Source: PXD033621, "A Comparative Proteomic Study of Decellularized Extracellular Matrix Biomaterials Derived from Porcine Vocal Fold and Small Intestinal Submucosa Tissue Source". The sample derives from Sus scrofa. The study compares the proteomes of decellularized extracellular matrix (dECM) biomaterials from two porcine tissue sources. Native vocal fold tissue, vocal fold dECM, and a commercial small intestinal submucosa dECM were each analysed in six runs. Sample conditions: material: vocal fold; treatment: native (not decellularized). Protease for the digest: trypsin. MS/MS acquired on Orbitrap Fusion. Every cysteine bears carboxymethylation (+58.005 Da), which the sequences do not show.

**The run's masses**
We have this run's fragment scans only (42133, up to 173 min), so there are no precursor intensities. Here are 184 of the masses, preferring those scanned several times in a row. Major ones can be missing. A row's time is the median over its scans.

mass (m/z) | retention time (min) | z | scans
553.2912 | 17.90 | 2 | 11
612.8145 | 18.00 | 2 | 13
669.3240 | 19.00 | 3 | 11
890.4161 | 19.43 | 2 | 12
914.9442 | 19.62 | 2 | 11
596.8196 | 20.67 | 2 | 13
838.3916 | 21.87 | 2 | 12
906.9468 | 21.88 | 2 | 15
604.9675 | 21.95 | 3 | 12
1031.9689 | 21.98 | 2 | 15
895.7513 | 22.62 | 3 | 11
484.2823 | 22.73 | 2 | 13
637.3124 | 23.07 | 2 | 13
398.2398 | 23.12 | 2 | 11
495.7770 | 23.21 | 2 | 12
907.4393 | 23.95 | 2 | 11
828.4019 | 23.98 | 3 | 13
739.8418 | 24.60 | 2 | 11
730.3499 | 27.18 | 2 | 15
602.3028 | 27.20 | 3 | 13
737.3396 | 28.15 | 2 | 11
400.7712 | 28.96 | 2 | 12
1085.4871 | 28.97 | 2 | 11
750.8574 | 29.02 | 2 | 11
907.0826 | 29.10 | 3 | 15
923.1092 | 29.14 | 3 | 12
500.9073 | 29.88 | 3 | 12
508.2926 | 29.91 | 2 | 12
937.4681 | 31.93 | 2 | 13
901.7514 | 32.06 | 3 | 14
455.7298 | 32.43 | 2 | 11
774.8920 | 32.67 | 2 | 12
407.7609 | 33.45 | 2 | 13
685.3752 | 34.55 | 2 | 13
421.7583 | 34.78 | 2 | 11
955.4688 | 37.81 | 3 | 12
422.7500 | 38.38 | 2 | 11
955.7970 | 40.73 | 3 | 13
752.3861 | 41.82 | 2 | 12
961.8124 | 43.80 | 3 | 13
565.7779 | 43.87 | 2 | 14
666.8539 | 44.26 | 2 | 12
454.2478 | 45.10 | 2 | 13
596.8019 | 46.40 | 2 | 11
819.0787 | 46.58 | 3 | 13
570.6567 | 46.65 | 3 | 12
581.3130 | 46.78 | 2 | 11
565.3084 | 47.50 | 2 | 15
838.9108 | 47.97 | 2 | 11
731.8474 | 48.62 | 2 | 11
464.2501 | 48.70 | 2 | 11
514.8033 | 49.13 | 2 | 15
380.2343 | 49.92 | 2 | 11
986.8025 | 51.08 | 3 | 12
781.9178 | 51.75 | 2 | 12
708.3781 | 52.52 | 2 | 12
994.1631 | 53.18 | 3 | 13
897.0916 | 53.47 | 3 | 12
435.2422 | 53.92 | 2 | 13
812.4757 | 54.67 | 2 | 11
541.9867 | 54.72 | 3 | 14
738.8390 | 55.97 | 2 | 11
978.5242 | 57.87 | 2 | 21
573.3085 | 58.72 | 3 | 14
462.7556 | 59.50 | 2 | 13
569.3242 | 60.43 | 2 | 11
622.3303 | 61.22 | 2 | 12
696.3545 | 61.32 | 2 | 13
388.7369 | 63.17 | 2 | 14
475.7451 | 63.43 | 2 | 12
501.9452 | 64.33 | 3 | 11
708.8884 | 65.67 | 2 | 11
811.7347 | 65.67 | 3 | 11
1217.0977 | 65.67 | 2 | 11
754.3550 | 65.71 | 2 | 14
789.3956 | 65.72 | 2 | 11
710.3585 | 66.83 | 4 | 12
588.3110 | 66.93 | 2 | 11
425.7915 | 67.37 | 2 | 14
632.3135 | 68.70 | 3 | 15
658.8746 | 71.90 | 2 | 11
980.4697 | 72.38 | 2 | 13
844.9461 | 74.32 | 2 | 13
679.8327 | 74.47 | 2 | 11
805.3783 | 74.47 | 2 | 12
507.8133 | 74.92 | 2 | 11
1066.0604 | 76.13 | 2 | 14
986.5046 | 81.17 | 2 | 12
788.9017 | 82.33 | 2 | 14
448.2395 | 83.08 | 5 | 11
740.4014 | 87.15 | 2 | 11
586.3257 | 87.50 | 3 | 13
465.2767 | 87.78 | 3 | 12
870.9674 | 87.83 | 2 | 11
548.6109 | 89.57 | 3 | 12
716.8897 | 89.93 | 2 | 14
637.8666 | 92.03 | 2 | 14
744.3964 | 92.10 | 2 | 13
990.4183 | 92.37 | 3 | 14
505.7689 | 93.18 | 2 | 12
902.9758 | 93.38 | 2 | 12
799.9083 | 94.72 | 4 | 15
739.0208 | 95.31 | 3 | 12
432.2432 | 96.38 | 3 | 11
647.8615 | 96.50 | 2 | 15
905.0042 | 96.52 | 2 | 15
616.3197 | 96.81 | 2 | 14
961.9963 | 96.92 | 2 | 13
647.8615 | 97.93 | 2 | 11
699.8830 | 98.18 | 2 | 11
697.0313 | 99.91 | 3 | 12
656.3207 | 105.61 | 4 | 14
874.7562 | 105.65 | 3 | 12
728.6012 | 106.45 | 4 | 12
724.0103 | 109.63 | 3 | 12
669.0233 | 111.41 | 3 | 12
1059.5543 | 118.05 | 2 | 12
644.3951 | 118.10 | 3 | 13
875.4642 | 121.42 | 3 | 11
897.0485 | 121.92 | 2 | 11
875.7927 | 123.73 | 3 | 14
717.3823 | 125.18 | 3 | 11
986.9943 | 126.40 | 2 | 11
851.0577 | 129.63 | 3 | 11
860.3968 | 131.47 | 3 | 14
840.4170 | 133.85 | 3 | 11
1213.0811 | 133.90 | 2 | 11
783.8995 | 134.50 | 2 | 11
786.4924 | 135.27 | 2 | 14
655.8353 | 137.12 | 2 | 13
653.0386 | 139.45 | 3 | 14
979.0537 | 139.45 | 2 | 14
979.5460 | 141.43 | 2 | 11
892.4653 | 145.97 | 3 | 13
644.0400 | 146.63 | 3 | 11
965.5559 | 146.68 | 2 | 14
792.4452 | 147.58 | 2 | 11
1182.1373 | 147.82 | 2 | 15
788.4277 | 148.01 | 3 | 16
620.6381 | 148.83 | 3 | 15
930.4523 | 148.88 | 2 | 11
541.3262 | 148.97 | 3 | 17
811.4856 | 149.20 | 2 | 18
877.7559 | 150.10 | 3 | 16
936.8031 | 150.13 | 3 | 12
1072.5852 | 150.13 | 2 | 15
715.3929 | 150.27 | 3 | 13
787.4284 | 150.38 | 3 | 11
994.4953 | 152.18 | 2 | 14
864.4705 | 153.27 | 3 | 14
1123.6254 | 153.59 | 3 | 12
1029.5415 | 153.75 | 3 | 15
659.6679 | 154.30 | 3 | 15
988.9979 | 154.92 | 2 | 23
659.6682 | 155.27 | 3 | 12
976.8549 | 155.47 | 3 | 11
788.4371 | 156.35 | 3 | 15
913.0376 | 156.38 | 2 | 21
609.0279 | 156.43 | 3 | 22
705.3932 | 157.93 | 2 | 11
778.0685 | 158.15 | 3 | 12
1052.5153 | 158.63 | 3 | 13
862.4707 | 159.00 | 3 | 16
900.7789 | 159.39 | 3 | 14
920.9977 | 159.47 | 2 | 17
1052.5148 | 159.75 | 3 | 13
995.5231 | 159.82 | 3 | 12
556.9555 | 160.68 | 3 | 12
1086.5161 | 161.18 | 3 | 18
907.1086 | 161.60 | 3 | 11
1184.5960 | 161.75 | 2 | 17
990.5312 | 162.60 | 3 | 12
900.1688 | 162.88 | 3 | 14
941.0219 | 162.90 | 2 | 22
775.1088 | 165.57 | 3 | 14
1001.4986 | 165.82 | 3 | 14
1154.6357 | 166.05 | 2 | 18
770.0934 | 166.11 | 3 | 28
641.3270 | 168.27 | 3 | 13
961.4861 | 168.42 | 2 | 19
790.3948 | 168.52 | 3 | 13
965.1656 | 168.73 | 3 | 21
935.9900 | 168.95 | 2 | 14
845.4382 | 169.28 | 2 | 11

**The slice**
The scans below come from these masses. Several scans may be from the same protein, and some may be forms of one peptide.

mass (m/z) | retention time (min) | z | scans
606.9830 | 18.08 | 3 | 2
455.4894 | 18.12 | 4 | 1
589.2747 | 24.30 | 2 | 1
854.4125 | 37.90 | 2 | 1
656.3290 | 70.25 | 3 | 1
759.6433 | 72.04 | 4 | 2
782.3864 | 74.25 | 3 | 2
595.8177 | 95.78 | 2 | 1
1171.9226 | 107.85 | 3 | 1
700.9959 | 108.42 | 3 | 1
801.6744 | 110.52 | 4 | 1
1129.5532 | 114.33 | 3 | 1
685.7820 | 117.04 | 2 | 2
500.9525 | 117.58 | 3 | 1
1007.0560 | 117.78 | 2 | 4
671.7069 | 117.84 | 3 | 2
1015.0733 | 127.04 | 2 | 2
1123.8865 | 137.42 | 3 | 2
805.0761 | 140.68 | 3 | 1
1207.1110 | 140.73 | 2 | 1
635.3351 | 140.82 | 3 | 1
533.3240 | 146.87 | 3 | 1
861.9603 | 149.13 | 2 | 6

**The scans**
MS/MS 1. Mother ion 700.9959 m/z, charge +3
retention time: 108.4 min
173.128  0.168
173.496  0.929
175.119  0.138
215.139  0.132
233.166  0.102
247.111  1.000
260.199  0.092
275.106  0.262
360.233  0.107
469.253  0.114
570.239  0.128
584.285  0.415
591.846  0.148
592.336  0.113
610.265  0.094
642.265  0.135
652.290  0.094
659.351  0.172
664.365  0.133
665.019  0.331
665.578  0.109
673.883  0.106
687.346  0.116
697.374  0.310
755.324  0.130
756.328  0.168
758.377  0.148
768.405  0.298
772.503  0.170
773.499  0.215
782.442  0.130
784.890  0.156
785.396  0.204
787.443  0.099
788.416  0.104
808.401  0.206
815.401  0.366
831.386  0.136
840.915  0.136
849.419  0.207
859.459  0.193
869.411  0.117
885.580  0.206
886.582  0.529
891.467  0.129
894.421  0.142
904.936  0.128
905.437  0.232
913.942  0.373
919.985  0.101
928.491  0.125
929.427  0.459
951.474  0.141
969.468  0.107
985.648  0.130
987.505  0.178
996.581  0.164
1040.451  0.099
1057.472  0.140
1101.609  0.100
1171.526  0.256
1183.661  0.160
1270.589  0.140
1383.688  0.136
Plausible peptides:
#1 CLEEGKLVNQCALDFFR (confidence 99%)
Interpreted peaks: 175.119 [y1 +R], 469.253 [y3 +FF], 584.285 [y4 +D], 697.374 [y5 +L], 768.405 [y6 +A], 929.427 [y7 +C], 1057.472 [y8 +Q], 1171.526 [y9 +N], 1270.589 [y10 +V], 1383.688 [y11 +L], 784.890 [y13^2+ +GK], 849.419 [y14^2+ +E], 913.942 [y15^2+ +E], 275.106 [b2 +CL], 831.386 [b7], 1040.451 [y8-NH3], 840.915 [y14-NH3^2+], 904.936 [y15-H2O^2+], 905.437 [y15-NH3^2+], 247.111 [a2], 785.396 [y13^2+ isotope]

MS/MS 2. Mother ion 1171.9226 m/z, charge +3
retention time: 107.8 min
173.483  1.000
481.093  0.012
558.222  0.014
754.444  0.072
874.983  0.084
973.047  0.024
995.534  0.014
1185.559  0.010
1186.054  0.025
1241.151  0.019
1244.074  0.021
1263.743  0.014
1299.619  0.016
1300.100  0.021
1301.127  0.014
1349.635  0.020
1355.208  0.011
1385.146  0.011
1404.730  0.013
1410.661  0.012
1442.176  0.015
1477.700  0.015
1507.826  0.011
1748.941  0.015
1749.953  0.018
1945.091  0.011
Plausible peptides: unknown

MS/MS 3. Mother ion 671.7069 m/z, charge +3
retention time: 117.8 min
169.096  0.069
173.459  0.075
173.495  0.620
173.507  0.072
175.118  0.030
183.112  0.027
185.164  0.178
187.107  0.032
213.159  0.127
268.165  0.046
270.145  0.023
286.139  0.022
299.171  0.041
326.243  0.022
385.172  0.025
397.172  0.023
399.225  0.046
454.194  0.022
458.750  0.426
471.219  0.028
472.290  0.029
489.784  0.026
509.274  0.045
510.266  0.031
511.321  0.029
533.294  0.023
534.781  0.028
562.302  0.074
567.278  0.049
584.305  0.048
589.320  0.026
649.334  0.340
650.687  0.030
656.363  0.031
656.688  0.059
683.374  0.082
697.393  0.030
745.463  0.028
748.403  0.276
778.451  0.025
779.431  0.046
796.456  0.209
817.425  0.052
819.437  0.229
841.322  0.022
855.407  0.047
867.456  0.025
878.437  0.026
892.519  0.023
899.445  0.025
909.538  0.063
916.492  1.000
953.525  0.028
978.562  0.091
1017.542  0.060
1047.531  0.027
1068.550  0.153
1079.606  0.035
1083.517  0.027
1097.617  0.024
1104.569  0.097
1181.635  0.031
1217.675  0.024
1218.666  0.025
Plausible peptides:
#1 LVIGQN[Deamidated]GILSTPAVSCIIR (confidence 95%)
Interpreted peaks: 175.118 [y1 +R], 562.302 [y4 +CII], 649.334 [y5 +S], 748.403 [y6 +V], 819.437 [y7 +A], 916.492 [y8 +P], 458.750 [y8^2+], 1017.542 [y9 +T], 509.274 [y9^2+], 1104.569 [y10 +S], 213.159 [b2 +LV], 326.243 [b3 +I], 511.321 [b5 +GQ], 683.374 [b7 +N[Deamidated]G], 796.456 [b8 +I], 909.538 [b9 +L], 1097.617 [b11 +ST], 778.451 [b8-H2O], 779.431 [b8-NH3], 892.519 [b9-NH3], 978.562 [b10-H2O], 1079.606 [b11-H2O], 185.164 [a2], 169.096 [PA internal], 187.107 [VS internal], 268.165 [PAV internal], 270.145 [TPA internal], 286.139 [N[Deamidated]GI internal], 299.171 [IGQ internal], 399.225 [N[Deamidated]GIL internal]

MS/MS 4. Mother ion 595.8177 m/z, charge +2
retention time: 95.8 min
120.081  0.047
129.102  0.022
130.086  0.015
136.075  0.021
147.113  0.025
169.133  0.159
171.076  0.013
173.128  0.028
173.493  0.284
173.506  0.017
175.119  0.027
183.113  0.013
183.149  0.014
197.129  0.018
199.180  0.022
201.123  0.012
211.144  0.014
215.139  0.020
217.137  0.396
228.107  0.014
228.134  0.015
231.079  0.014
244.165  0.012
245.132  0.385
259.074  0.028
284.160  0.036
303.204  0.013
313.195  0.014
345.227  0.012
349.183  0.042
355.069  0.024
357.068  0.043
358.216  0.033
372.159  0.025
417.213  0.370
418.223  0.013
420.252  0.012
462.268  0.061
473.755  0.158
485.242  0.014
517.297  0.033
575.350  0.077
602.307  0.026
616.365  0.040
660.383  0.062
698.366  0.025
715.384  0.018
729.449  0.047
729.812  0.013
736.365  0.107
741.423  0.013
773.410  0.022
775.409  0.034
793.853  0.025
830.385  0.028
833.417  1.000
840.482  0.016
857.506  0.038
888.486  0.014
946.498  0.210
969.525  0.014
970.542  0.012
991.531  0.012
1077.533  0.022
Plausible peptides:
#1 LMLPCLISSR (confidence 99%)
Interpreted peaks: 175.119 [y1 +R], 349.183 [y3 +SS], 462.268 [y4 +I], 575.350 [y5 +L], 736.365 [y6 +C], 833.417 [y7 +P], 417.213 [y7^2+], 946.498 [y8 +L], 473.755 [y8^2+], 1077.533 [y9 +M], 245.132 [b2 +LM], 358.216 [b3 +L], 217.137 [a2], 173.128 [IS-CO internal], 183.113 [IS-H2O internal], 183.149 [LP-CO internal], 201.123 [IS internal], 211.144 [LP internal], 231.079 [PC-CO internal], 259.074 [PC internal], 372.159 [LPC internal], 485.242 [LPCL internal]

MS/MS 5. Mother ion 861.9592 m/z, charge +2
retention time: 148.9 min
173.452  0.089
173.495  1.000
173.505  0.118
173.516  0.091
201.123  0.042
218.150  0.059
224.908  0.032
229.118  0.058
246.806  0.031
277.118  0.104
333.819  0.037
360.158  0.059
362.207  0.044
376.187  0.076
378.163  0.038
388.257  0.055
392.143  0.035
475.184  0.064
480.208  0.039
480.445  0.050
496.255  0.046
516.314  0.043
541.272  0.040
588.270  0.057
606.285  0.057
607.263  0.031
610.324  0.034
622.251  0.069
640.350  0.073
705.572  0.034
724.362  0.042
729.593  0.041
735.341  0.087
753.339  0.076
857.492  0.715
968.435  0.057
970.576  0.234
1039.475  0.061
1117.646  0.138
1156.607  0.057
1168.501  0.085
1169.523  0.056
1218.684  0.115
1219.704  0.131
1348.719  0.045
Plausible peptides:
#1 IDFETFLPMLQAVAK (confidence 99%)
Interpreted peaks: 218.150 [y2 +AK], 388.257 [y4 +AV], 516.314 [y5 +Q], 857.492 [y8 +PML], 970.576 [y9 +L], 1117.646 [y10 +F], 1218.684 [y11 +T], 229.118 [b2 +ID], 376.187 [b3 +F], 606.285 [b5 +ET], 753.339 [b6 +F], 588.270 [b5-H2O], 735.341 [b6-H2O], 201.123 [a2], 362.207 [TFL internal], 392.143 [DFE internal], 640.350 [PMLQAV internal]
Apparently also in the isolation window: VLTQIGTSIQDFIEAEDDLSSFR (3+), giving 496.255 [y4], 724.362 [y6], 968.435 [y8], 1039.475 [y9]

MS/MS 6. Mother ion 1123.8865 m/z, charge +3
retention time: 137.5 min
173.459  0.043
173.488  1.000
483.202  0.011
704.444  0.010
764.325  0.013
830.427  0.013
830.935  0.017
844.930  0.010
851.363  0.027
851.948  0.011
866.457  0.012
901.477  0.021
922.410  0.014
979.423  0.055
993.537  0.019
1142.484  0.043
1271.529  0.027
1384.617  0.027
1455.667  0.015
Plausible peptides:
#1 VLGAHIIGPGAGEMINEAALALEYGASCEDIAR (confidence 90%)
Interpreted peaks: 764.325 [y6], 851.363 [y7 +S], 922.410 [y8 +A], 979.423 [y9 +G], 1142.484 [y10 +Y], 1271.529 [y11 +E], 1384.617 [y12 +L], 1455.667 [y13 +A], 704.444 [b7], 830.427 [b17^2+], 901.477 [b19^2+ +AA], 993.537 [b21^2+ +LA], 830.935 [b17^2+ isotope]

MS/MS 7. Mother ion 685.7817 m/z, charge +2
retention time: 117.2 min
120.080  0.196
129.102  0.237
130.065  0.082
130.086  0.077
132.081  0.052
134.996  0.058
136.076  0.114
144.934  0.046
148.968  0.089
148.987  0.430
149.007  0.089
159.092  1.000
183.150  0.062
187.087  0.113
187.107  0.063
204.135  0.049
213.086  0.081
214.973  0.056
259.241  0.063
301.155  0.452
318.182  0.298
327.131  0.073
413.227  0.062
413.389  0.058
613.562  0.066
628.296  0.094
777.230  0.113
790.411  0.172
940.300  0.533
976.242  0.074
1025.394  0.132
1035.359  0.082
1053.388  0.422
Plausible peptides:
#1 YPGGDCSSDIWL (confidence 60%)
Interpreted peaks: 318.182 [y2 +WL], 940.300 [b9], 1053.388 [b10 +I], 1035.359 [b10-H2O], 1025.394 [a10], 327.131 [PGGD internal], 136.076 [imm Y], 159.092 [imm W]

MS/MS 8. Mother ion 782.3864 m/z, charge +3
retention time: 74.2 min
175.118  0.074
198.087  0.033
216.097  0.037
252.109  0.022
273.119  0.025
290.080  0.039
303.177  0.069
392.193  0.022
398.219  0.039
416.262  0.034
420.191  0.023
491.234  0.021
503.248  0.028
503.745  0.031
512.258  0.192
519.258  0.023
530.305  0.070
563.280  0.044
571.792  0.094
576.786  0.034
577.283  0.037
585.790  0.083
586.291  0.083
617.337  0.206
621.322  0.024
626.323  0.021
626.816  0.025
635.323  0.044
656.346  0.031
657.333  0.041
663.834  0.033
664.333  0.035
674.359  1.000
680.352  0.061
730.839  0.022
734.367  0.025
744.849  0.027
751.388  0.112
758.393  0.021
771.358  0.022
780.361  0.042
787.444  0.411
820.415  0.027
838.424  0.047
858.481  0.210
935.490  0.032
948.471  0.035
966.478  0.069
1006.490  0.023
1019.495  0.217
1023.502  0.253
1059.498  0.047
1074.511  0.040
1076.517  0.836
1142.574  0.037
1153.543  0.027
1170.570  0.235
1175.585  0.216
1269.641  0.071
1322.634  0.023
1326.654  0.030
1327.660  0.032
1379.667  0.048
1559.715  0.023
Plausible peptides:
#1 FLHNPAASQGFVGCALGSNIQR (confidence 99%)
Interpreted peaks: 175.118 [y1 +R], 303.177 [y2 +Q], 416.262 [y3 +I], 530.305 [y4 +N], 617.337 [y5 +S], 674.359 [y6 +G], 787.444 [y7 +L], 858.481 [y8 +A], 1019.495 [y9 +C], 1076.517 [y10 +G], 1175.585 [y11 +V], 1379.667 [y13 +GF], 398.219 [b3 +FLH], 512.258 [b4 +N], 680.352 [b6 +PA], 751.388 [b7 +A], 838.424 [b8 +S], 966.478 [b9 +Q], 1023.502 [b10 +G], 1170.570 [b11 +F], 585.790 [b11^2+], 1269.641 [b12 +V], 635.323 [b12^2+], 1326.654 [b13 +G], 663.834 [b13^2+], 656.346 [y6-H2O], 657.333 [y6-NH3], 1059.498 [y10-NH3], 734.367 [b7-NH3], 820.415 [b8-H2O], 948.471 [b9-H2O], 503.248 [b10-H2O^2+], 503.745 [b10-NH3^2+], 1153.543 [b11-NH3], 576.786 [b11-H2O^2+], 626.323 [b12-H2O^2+], 626.816 [b12-NH3^2+], 1142.574 [a11], 198.087 [SQ-H2O internal], 216.097 [SQ internal], 252.109 [HN internal], 273.119 [SQG internal], 290.080 [GCA internal], 420.191 [SQGF internal], 577.283 [b11-H2O^2+ isotope], 586.291 [b11^2+ isotope], 664.333 [b13^2+ isotope], 1327.660 [b13 isotope]

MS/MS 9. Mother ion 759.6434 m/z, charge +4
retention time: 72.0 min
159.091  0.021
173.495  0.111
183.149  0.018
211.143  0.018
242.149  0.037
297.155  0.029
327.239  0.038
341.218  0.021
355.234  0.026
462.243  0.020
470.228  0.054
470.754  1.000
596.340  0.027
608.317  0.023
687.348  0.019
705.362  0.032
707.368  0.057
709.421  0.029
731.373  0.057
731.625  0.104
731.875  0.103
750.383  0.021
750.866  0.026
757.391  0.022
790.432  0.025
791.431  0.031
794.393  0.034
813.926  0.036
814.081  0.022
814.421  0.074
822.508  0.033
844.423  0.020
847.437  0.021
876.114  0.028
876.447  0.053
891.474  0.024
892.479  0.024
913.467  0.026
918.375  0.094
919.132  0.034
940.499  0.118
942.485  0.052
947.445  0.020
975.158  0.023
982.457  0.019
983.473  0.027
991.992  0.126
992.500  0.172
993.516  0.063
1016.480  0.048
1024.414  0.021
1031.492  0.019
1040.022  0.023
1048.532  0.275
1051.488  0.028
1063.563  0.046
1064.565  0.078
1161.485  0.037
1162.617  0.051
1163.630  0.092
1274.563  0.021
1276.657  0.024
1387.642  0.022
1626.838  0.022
Plausible peptides:
#1 IPAQSVILLHACAHNPTGVDPRPEQWK (confidence 90%)
Interpreted peaks: 687.348 [y5], 940.499 [y7 +PR], 470.754 [y7^2+], 705.362 [y12^2+], 982.457 [y17^2+], 814.081 [y21^3+], 876.114 [y23^3+ +SV], 942.485 [y25^3+ +AQ], 731.373 [y26^4+ +P], 211.143 [b2 +IP], 596.340 [b6], 709.421 [b7 +I], 822.508 [b8 +L], 1626.838 [b15], 813.926 [b15^2+], 1048.532 [b20^2+], 462.243 [y7-NH3^2+], 1040.022 [b20-NH3^2+], 183.149 [a2], 297.155 [PAQ internal], 470.228 [PTGVD internal], 608.317 [PRPEQ internal], 794.393 [PRPEQW internal], 159.091 [imm W], 731.625 [y26^4+ isotope], 731.875 [y26^4+ 2nd isotope], 876.447 [y23^3+ isotope]
Apparently also in the isolation window: AIGIVATTGVSTEIGK (2+), giving 242.149 [b3], 355.234 [b4], 790.432 [y8], 891.474 [y9], 1063.563 [y11]

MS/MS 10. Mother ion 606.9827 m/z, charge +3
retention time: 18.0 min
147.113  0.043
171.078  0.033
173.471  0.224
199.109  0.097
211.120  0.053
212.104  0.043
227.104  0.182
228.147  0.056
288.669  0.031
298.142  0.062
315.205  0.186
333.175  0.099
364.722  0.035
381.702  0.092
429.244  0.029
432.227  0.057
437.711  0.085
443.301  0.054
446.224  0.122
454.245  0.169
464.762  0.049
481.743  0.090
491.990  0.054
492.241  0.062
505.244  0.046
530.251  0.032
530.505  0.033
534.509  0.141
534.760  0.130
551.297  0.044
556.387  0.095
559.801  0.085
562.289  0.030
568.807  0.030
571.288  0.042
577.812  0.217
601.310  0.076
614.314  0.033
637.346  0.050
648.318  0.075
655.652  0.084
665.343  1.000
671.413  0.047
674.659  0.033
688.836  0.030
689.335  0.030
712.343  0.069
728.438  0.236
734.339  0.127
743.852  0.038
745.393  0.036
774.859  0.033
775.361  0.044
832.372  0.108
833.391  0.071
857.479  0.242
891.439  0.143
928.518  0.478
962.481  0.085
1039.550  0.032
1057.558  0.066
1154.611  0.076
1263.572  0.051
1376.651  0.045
Plausible peptides:
#1 ARPEPNPEAEGDLKPAK (confidence 99%)
Interpreted peaks: 147.113 [y1 +K], 315.205 [y3 +PA], 443.301 [y4 +K], 556.387 [y5 +L], 671.413 [y6 +D], 728.438 [y7 +G], 364.722 [y7^2+], 857.479 [y8 +E], 429.244 [y8^2+], 928.518 [y9 +A], 464.762 [y9^2+], 1057.558 [y10 +E], 1154.611 [y11 +P], 577.812 [y11^2+], 228.147 [b2 +AR], 454.245 [b4 +PE], 551.297 [b5 +P], 665.343 [b6 +N], 333.175 [b6^2+], 381.702 [b7^2+ +P], 891.439 [b8 +E], 446.224 [b8^2+], 962.481 [b9 +A], 481.743 [b9^2+], 1263.572 [b12 +EGD], 1376.651 [b13 +L], 688.836 [b13^2+], 1039.550 [y10-H2O], 568.807 [y11-H2O^2+], 211.120 [b2-NH3], 648.318 [b6-NH3], 437.711 [b8-NH3^2+], 637.346 [a6], 601.310 [precursor-NH3^3+], 199.109 [PE-CO internal], 212.104 [PN internal], 227.104 [PE internal], 298.142 [PEA internal], 689.335 [b13^2+ isotope]

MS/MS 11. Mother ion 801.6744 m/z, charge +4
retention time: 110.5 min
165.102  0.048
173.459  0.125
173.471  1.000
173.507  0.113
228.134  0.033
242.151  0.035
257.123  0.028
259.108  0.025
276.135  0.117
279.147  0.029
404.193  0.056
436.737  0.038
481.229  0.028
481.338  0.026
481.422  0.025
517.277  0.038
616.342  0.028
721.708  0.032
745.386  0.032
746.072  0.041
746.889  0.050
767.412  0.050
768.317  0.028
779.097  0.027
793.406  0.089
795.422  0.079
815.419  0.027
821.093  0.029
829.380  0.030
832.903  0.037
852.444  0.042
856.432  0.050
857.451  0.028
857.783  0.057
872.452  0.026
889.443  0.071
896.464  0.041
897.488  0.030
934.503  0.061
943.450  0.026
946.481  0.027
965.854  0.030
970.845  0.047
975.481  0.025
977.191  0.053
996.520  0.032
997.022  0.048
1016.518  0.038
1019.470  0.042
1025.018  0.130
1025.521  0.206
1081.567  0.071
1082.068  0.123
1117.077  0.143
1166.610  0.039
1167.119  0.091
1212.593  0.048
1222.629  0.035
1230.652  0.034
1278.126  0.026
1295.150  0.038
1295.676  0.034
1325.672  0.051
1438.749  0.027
Plausible peptides:
#1 FQQLVQQVALGTLLHCQSLKDPLSTYSK (confidence 90%)
Interpreted peaks: 795.422 [y7], 832.903 [y14^2+], 889.443 [y15^2+ +L], 996.520 [y17^2+ +TL], 1025.018 [y18^2+ +G], 1081.567 [y19^2+ +L], 1117.077 [y20^2+ +A], 1166.610 [y21^2+ +V], 1230.652 [y22^2+ +Q], 896.464 [y24^3+ +VQ], 276.135 [b2 +FQ], 404.193 [b3 +Q], 517.277 [b4 +L], 616.342 [b5 +V], 872.452 [b7 +QQ], 481.229 [y4-NH3], 1016.518 [y18-NH3^2+], 259.108 [b2-NH3], 1025.521 [b9-NH3], 242.151 [ALG internal], 997.022 [y17^2+ isotope], 1082.068 [y19^2+ isotope], 1167.119 [y21^2+ isotope]

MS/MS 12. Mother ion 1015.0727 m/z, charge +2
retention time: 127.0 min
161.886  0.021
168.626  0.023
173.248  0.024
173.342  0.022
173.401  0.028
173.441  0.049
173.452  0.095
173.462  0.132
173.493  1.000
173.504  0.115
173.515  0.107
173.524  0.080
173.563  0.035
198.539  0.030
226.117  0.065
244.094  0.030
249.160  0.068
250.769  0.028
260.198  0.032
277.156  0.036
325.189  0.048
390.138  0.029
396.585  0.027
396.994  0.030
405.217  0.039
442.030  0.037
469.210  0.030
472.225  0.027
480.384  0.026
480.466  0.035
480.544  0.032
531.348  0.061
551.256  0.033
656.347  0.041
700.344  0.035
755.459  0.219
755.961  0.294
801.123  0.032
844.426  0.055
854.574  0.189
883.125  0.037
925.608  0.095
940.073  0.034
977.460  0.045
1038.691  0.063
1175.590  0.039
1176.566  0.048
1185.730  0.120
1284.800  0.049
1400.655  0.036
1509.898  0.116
Plausible peptides:
#1 IYQDPQVM[Oxidation]LAPLISIALK (confidence 99%)
Interpreted peaks: 260.198 [y2 +LK], 531.348 [y5 +SIA], 854.574 [y8 +PLI], 925.608 [y9 +A], 1038.691 [y10 +L], 1185.730 [y11 +M[Oxidation]], 1284.800 [y12 +V], 1509.898 [y14 +PQ], 755.459 [y14^2+], 277.156 [b2 +IY], 405.217 [b3 +Q], 844.426 [b7], 1175.590 [b10 +M[Oxidation]LA], 249.160 [a2], 325.189 [PQV internal], 472.225 [PQVM[Oxidation] internal], 656.347 [PQVM[Oxidation]LA internal], 755.961 [y14^2+ isotope]

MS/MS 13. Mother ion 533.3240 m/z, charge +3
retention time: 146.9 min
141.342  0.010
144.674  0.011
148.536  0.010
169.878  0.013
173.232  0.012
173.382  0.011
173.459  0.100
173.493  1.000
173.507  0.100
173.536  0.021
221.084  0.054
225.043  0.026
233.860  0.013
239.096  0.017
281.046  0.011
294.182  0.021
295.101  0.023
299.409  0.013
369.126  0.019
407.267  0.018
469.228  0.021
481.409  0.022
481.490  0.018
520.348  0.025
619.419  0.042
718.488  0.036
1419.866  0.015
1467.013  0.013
Plausible peptides:
#1 VLQPLEEAVVIIFK (confidence 90%)
Interpreted peaks: 294.182 [y2 +FK], 407.267 [y3 +I], 520.348 [y4 +I], 619.419 [y5 +V], 718.488 [y6 +V]

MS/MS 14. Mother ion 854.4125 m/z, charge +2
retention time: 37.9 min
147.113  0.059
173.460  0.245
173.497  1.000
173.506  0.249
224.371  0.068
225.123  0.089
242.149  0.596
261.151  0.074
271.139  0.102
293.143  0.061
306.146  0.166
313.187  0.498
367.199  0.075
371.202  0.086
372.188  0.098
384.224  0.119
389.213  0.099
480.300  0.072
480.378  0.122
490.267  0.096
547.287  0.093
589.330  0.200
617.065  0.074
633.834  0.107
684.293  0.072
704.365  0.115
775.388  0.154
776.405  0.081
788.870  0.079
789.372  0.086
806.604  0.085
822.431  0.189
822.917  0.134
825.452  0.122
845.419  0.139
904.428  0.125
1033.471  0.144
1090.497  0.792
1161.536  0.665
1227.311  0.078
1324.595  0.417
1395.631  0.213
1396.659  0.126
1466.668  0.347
Plausible peptides:
#1 LQAAYAGEEADSIQNK (confidence 99%)
Interpreted peaks: 147.113 [y1 +K], 261.151 [y2 +N], 389.213 [y3 +Q], 589.330 [y5 +SI], 704.365 [y6 +D], 775.388 [y7 +A], 904.428 [y8 +E], 1033.471 [y9 +E], 1090.497 [y10 +G], 1161.536 [y11 +A], 1324.595 [y12 +Y], 1395.631 [y13 +A], 1466.668 [y14 +A], 242.149 [b2 +LQ], 313.187 [b3 +A], 384.224 [b4 +A], 547.287 [b5 +Y], 371.202 [y3-H2O], 372.188 [y3-NH3], 788.870 [y15-H2O^2+], 225.123 [b2-NH3], 367.199 [b4-NH3], 271.139 [QAA internal], 306.146 [AAY internal], 789.372 [y15-H2O^2+ isotope]

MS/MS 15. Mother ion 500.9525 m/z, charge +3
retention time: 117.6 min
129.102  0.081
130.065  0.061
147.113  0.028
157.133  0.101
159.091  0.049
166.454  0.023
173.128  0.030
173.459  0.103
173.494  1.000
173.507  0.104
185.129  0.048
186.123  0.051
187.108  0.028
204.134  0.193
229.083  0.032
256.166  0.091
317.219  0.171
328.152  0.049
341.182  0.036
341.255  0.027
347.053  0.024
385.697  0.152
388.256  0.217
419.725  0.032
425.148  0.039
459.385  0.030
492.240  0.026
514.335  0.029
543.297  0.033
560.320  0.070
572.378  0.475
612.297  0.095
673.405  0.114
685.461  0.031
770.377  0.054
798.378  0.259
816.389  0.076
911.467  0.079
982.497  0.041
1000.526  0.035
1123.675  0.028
Plausible peptides:
#1 EGSLKDWLALAIGK (confidence 99%)
Interpreted peaks: 147.113 [y1 +K], 204.134 [y2 +G], 317.219 [y3 +I], 388.256 [y4 +A], 572.378 [y6 +AL], 685.461 [y7 +L], 816.389 [b7], 129.102 [y1-H2O], 186.123 [y2-H2O], 187.108 [y2-NH3], 612.297 [b6-H2O], 798.378 [b7-H2O], 911.467 [b8-H2O], 982.497 [b9-H2O], 157.133 [LA-CO internal], 185.129 [LA internal], 256.166 [ALA internal], 543.297 [LKDW internal], 159.091 [imm W]

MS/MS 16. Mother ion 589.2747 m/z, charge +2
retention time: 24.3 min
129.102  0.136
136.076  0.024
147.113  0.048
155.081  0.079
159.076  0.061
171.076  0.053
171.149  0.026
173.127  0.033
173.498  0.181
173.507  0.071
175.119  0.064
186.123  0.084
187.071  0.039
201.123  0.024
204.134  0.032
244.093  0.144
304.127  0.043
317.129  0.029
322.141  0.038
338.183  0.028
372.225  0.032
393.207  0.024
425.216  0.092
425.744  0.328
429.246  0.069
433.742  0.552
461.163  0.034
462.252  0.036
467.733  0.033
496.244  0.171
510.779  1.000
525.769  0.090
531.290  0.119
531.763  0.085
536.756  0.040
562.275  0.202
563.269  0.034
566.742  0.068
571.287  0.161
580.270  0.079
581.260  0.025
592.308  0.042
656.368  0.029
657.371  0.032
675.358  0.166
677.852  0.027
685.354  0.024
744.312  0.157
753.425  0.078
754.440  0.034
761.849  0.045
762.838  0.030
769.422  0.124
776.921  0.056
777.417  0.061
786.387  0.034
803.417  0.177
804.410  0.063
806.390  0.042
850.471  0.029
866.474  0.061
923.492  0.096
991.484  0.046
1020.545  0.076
Plausible peptides:
#1 DAGMQLHSYR (confidence 99%)
Interpreted peaks: 175.119 [y1 +R], 338.183 [y2 +Y], 425.216 [y3 +S], 562.275 [y4 +H], 675.358 [y5 +L], 803.417 [y6 +Q], 467.733 [y7^2+ +M], 991.484 [y8 +G], 496.244 [y8^2+], 531.763 [y9^2+ +A], 187.071 [b2 +DA], 244.093 [b3 +G], 786.387 [y6-NH3], 393.207 [y6-H2O^2+], 159.076 [a2], 580.270 [precursor-H2O^2+], 317.129 [GMQ internal], 136.076 [imm Y]

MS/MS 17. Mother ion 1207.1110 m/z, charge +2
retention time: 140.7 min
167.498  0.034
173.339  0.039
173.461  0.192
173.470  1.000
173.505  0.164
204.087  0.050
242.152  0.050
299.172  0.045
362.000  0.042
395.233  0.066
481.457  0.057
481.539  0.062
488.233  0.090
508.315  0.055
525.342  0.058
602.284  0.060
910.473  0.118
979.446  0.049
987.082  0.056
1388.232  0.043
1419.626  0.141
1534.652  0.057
Plausible peptides:
#1 QLGIIQLLDPEDVFTENPDEK (confidence 90%)
Interpreted peaks: 488.233 [y4], 602.284 [y5 +N], 979.446 [y8 +FTE], 1419.626 [y12], 1534.652 [y13 +D], 242.152 [b2 +QL], 299.172 [b3 +G], 525.342 [b5 +II], 395.233 [b4-NH3], 508.315 [b5-NH3]

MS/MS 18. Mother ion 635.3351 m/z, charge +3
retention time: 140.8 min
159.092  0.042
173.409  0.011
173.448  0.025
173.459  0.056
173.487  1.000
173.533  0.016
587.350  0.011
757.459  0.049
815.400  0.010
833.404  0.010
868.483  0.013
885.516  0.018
Plausible peptides:
#1 QAYVEELWQGLQQALK (confidence 90%)
Interpreted peaks: 587.350 [y5], 757.459 [y7 +GL], 885.516 [y8 +Q], 833.404 [b7], 868.483 [y8-NH3], 815.400 [b7-H2O], 159.092 [imm W]

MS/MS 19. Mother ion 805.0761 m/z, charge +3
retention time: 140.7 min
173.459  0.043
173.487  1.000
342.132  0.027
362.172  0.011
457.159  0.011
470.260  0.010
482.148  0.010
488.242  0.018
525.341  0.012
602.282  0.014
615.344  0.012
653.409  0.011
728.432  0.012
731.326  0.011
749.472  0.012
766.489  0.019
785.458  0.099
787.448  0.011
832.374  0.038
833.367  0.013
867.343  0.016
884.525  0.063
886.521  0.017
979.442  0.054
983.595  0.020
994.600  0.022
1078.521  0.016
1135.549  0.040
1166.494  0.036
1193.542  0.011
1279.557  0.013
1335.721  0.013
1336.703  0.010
The same neutral mass as scan 17, at another charge and at about the same time. The peaks in common include scan 17's b5, y4, y5 and y8.
Plausible peptides:
#1 QLGIIQLLDPEDVFTENPDEK (confidence 90%)
Interpreted peaks: 488.242 [y4], 602.282 [y5 +N], 731.326 [y6 +E], 832.374 [y7 +T], 979.442 [y8 +F], 1078.521 [y9 +V], 1193.542 [y10 +D], 525.341 [b5], 653.409 [b6 +Q], 766.489 [b7 +L], 994.600 [b9 +LD], 1335.721 [b12 +PED]

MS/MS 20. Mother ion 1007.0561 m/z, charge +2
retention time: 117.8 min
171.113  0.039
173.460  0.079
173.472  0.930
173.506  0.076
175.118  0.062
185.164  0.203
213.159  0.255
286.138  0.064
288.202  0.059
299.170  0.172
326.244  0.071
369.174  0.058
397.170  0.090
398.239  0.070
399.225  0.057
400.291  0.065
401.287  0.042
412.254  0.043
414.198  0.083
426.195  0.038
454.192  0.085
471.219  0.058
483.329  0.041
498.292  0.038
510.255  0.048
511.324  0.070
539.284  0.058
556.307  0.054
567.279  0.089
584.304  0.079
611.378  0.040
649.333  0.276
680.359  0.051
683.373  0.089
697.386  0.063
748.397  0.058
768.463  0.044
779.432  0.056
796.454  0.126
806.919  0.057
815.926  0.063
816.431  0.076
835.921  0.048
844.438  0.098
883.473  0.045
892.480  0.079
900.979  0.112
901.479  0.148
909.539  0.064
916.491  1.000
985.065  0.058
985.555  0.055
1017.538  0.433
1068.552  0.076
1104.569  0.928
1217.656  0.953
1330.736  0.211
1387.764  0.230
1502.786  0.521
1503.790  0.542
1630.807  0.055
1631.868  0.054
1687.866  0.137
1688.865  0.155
Same neutral mass as scan 3, in a different charge state and at about the same time. Recurring here: scan 3's b8, b9, y1, y5, y6, y8, y9 and y10.
Plausible peptides:
#1 LVIGQN[Deamidated]GILSTPAVSCIIR (confidence 99%)
Interpreted peaks: 175.118 [y1 +R], 288.202 [y2 +I], 401.287 [y3 +I], 649.333 [y5 +SC], 748.397 [y6 +V], 916.491 [y8 +PA], 1017.538 [y9 +T], 1104.569 [y10 +S], 1217.656 [y11 +L], 1330.736 [y12 +I], 1387.764 [y13 +G], 1502.786 [y14 +N[Deamidated]], 815.926 [y15^2+ +Q], 1687.866 [y16 +G], 844.438 [y16^2+], 900.979 [y17^2+ +I], 213.159 [b2 +LV], 326.244 [b3 +I], 511.324 [b5 +GQ], 683.373 [b7 +N[Deamidated]G], 796.454 [b8 +I], 909.539 [b9 +L], 806.919 [y15-H2O^2+], 835.921 [y16-NH3^2+], 779.432 [b8-NH3], 185.164 [a2], 483.329 [a5], 768.463 [a8], 171.113 [IG internal], 286.138 [N[Deamidated]GI internal], 299.170 [IGQ internal], 398.239 [VIGQ internal], 399.225 [N[Deamidated]GIL internal], 414.198 [IGQN[Deamidated] internal], 816.431 [y15^2+ isotope], 901.479 [y17^2+ isotope], 1503.790 [y14 isotope], 1688.865 [y16 isotope]

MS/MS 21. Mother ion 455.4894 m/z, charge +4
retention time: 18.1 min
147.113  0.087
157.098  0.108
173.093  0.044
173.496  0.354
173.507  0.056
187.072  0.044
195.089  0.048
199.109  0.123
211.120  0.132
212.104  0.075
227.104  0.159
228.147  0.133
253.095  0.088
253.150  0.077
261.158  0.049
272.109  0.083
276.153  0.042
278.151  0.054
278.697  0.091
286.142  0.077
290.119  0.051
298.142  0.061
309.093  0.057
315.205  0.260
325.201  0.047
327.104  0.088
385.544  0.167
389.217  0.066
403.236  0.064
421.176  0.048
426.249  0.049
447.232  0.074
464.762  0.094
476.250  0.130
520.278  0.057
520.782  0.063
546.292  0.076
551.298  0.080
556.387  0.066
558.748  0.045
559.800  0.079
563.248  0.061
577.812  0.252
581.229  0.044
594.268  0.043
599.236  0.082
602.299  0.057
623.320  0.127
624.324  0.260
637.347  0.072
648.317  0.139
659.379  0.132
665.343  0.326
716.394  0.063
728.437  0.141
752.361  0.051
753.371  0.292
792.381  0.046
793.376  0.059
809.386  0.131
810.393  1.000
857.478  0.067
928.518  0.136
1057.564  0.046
The same neutral mass as scan 10, at another charge and at about the same time. The peaks in common include that scan's y3, y5, y7, y8, y9, y9^2+, y10 and y11^2+.
Plausible peptides:
#1 ARPEPNPEAEGDLKPAK (confidence 99%)
Interpreted peaks: 147.113 [y1 +K], 315.205 [y3 +PA], 556.387 [y5 +LK], 278.697 [y5^2+], 728.437 [y7 +GD], 857.478 [y8 +E], 928.518 [y9 +A], 464.762 [y9^2+], 1057.564 [y10 +E], 577.812 [y11^2+ +P], 385.544 [y11^3+], 228.147 [b2 +AR], 325.201 [b3 +P], 551.298 [b5 +EP], 276.153 [b5^2+], 665.343 [b6 +N], 520.278 [y10-H2O^2+], 211.120 [b2-NH3], 648.317 [b6-NH3], 637.347 [a6], 286.142 [GDL internal], 298.142 [PEA internal], 599.236 [PEAEGD internal], 520.782 [y10-H2O^2+ isotope]

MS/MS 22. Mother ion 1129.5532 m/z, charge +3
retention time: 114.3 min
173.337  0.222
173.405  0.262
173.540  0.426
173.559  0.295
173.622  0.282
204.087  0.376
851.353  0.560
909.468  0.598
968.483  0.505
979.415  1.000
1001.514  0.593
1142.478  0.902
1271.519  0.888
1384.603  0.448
Plausible peptides:
#1 VLGAHIIGP[Oxidation]GAGEMINEAALALEYGASCEDIAR with an M+1 precursor (confidence 50%)
#2 VLGAHIIGPGAGEM[Oxidation]INEAALALEYGASCEDIAR with an M+1 precursor (confidence 5%)
Interpreted peaks, taking the likeliest candidate: 851.353 [y7], 979.415 [y9 +GA], 1142.478 [y10 +Y], 1271.519 [y11 +E], 1384.603 [y12 +L], 909.468 [b19^2+], 1001.514 [b21^2+ +LA]

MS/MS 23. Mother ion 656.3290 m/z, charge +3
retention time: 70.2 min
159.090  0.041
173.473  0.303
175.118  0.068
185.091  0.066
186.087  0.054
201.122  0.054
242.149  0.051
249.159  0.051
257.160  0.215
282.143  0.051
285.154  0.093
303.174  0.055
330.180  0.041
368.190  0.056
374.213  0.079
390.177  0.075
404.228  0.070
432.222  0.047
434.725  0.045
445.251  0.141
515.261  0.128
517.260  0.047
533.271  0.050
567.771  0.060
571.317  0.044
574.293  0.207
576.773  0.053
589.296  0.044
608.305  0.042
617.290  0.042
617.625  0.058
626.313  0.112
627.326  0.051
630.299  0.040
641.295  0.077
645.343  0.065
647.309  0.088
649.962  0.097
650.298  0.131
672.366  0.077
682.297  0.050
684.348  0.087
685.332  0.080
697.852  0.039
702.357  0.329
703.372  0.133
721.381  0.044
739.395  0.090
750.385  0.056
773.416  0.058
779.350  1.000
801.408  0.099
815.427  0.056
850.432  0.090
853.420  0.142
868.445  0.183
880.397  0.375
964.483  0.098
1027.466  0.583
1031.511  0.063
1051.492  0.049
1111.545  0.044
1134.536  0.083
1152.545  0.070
Plausible peptides:
#1 LGHLQNSWDTLQEAAAGR (confidence 99%)
Interpreted peaks: 175.118 [y1 +R], 303.174 [y3 +AG], 374.213 [y4 +A], 445.251 [y5 +A], 574.293 [y6 +E], 702.357 [y7 +Q], 815.427 [y8 +L], 1031.511 [y10 +DT], 750.385 [b7], 1051.492 [b9 +WD], 1152.545 [b10 +T], 576.773 [b10^2+], 684.348 [y7-H2O], 685.332 [y7-NH3], 645.343 [b6-H2O], 1134.536 [b10-H2O], 567.771 [b10-H2O^2+], 159.090 [imm W]

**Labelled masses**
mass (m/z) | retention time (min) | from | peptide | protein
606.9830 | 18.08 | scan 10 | ARPEPNPEAEGDLKPAK | NDUFA8
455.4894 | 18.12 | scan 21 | ARPEPNPEAEGDLKPAK | NDUFA8
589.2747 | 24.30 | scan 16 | DAGMQLHSYR | GOT2
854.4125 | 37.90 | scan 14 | LQAAYAGEEADSIQNK | SPTB
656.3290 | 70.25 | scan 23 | LGHLQNSWDTLQEAAAGR | SPTB
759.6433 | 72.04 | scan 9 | IPAQSVILLHACAHNPTGVDPRPEQWK | GOT2
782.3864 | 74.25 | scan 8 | FLHNPAASQGFVGCALGSNIQR | SELENBP1
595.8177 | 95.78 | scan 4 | LMLPCLISSR | SELENBP1
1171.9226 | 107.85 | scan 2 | not assigned | -
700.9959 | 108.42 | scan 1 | CLEEGKLVNQCALDFFR | NDUFA8
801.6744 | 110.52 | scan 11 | FQQLVQQVALGTLLHCQSLKDPLSTYSK | TSFM
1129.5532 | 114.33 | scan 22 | VLGAHIIGP[Oxidation]GAGEMINEAALALEYGASCEDIAR with an M+1 precursor (uncertain) | DLD, if the peptide is right
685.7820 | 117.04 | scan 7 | YPGGDCSSDIWL (uncertain) | SELENBP1, if the peptide is right
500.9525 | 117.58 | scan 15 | EGSLKDWLALAIGK | TSFM
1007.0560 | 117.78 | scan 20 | LVIGQN[Deamidated]GILSTPAVSCIIR | Phosphoglucomutase-1 (A0A480K2R3)
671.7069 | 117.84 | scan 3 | LVIGQN[Deamidated]GILSTPAVSCIIR | Phosphoglucomutase-1 (A0A480K2R3)
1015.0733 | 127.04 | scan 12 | IYQDPQVM[Oxidation]LAPLISIALK | Phosphoglucomutase-1 (A0A480K2R3)
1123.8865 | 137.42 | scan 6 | VLGAHIIGPGAGEMINEAALALEYGASCEDIAR | DLD
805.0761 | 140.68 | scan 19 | QLGIIQLLDPEDVFTENPDEK | SPTB
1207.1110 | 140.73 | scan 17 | QLGIIQLLDPEDVFTENPDEK | SPTB
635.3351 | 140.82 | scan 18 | QAYVEELWQGLQQALK | SPTB
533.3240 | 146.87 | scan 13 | VLQPLEEAVVIIFK | ALCAM
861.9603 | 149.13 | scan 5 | IDFETFLPMLQAVAK | a variant or close relative of MYL6

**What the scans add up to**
- Scans 1, 10 and 21: 2 peptides of NADH dehydrogenase [ubiquinone] 1 alpha subcomplex subunit 8 (NDUFA8, F1SLR1). These scans cover residues 133-149 and 223-239 of its 249 residues.
- Scans 3, 12 and 20: 2 peptides of Phosphoglucomutase-1 (A0A480K2R3). These scans cover residues 114-132 and 556-573 of its 590 residues.
- Scans 4 and 8: 2 peptides of Methanethiol oxidase (SELENBP1, A0A8D1G709). These scans cover residues 103-112 and 264-285 of its 513 residues. Scan 7 may belong here too.
- Scans 9 and 16: 2 peptides of Aspartate aminotransferase, mitochondrial (GOT2, P00506). These scans cover residues 171-180 and 201-227 of its 430 residues.
- Scans 11 and 15: 2 peptides of Elongation factor Ts, mitochondrial (TSFM, A0A8D1KUS8). These scans cover residues 192-219 and 237-250 of its 383 residues.
- Scans 14, 17, 18, 19 and 23: 4 peptides of Spectrin beta chain (SPTB, A0A4X1UEV8). These scans cover residues 338-358, 1140-1155, 1663-1680 and 1966-1981 of its 2434 residues.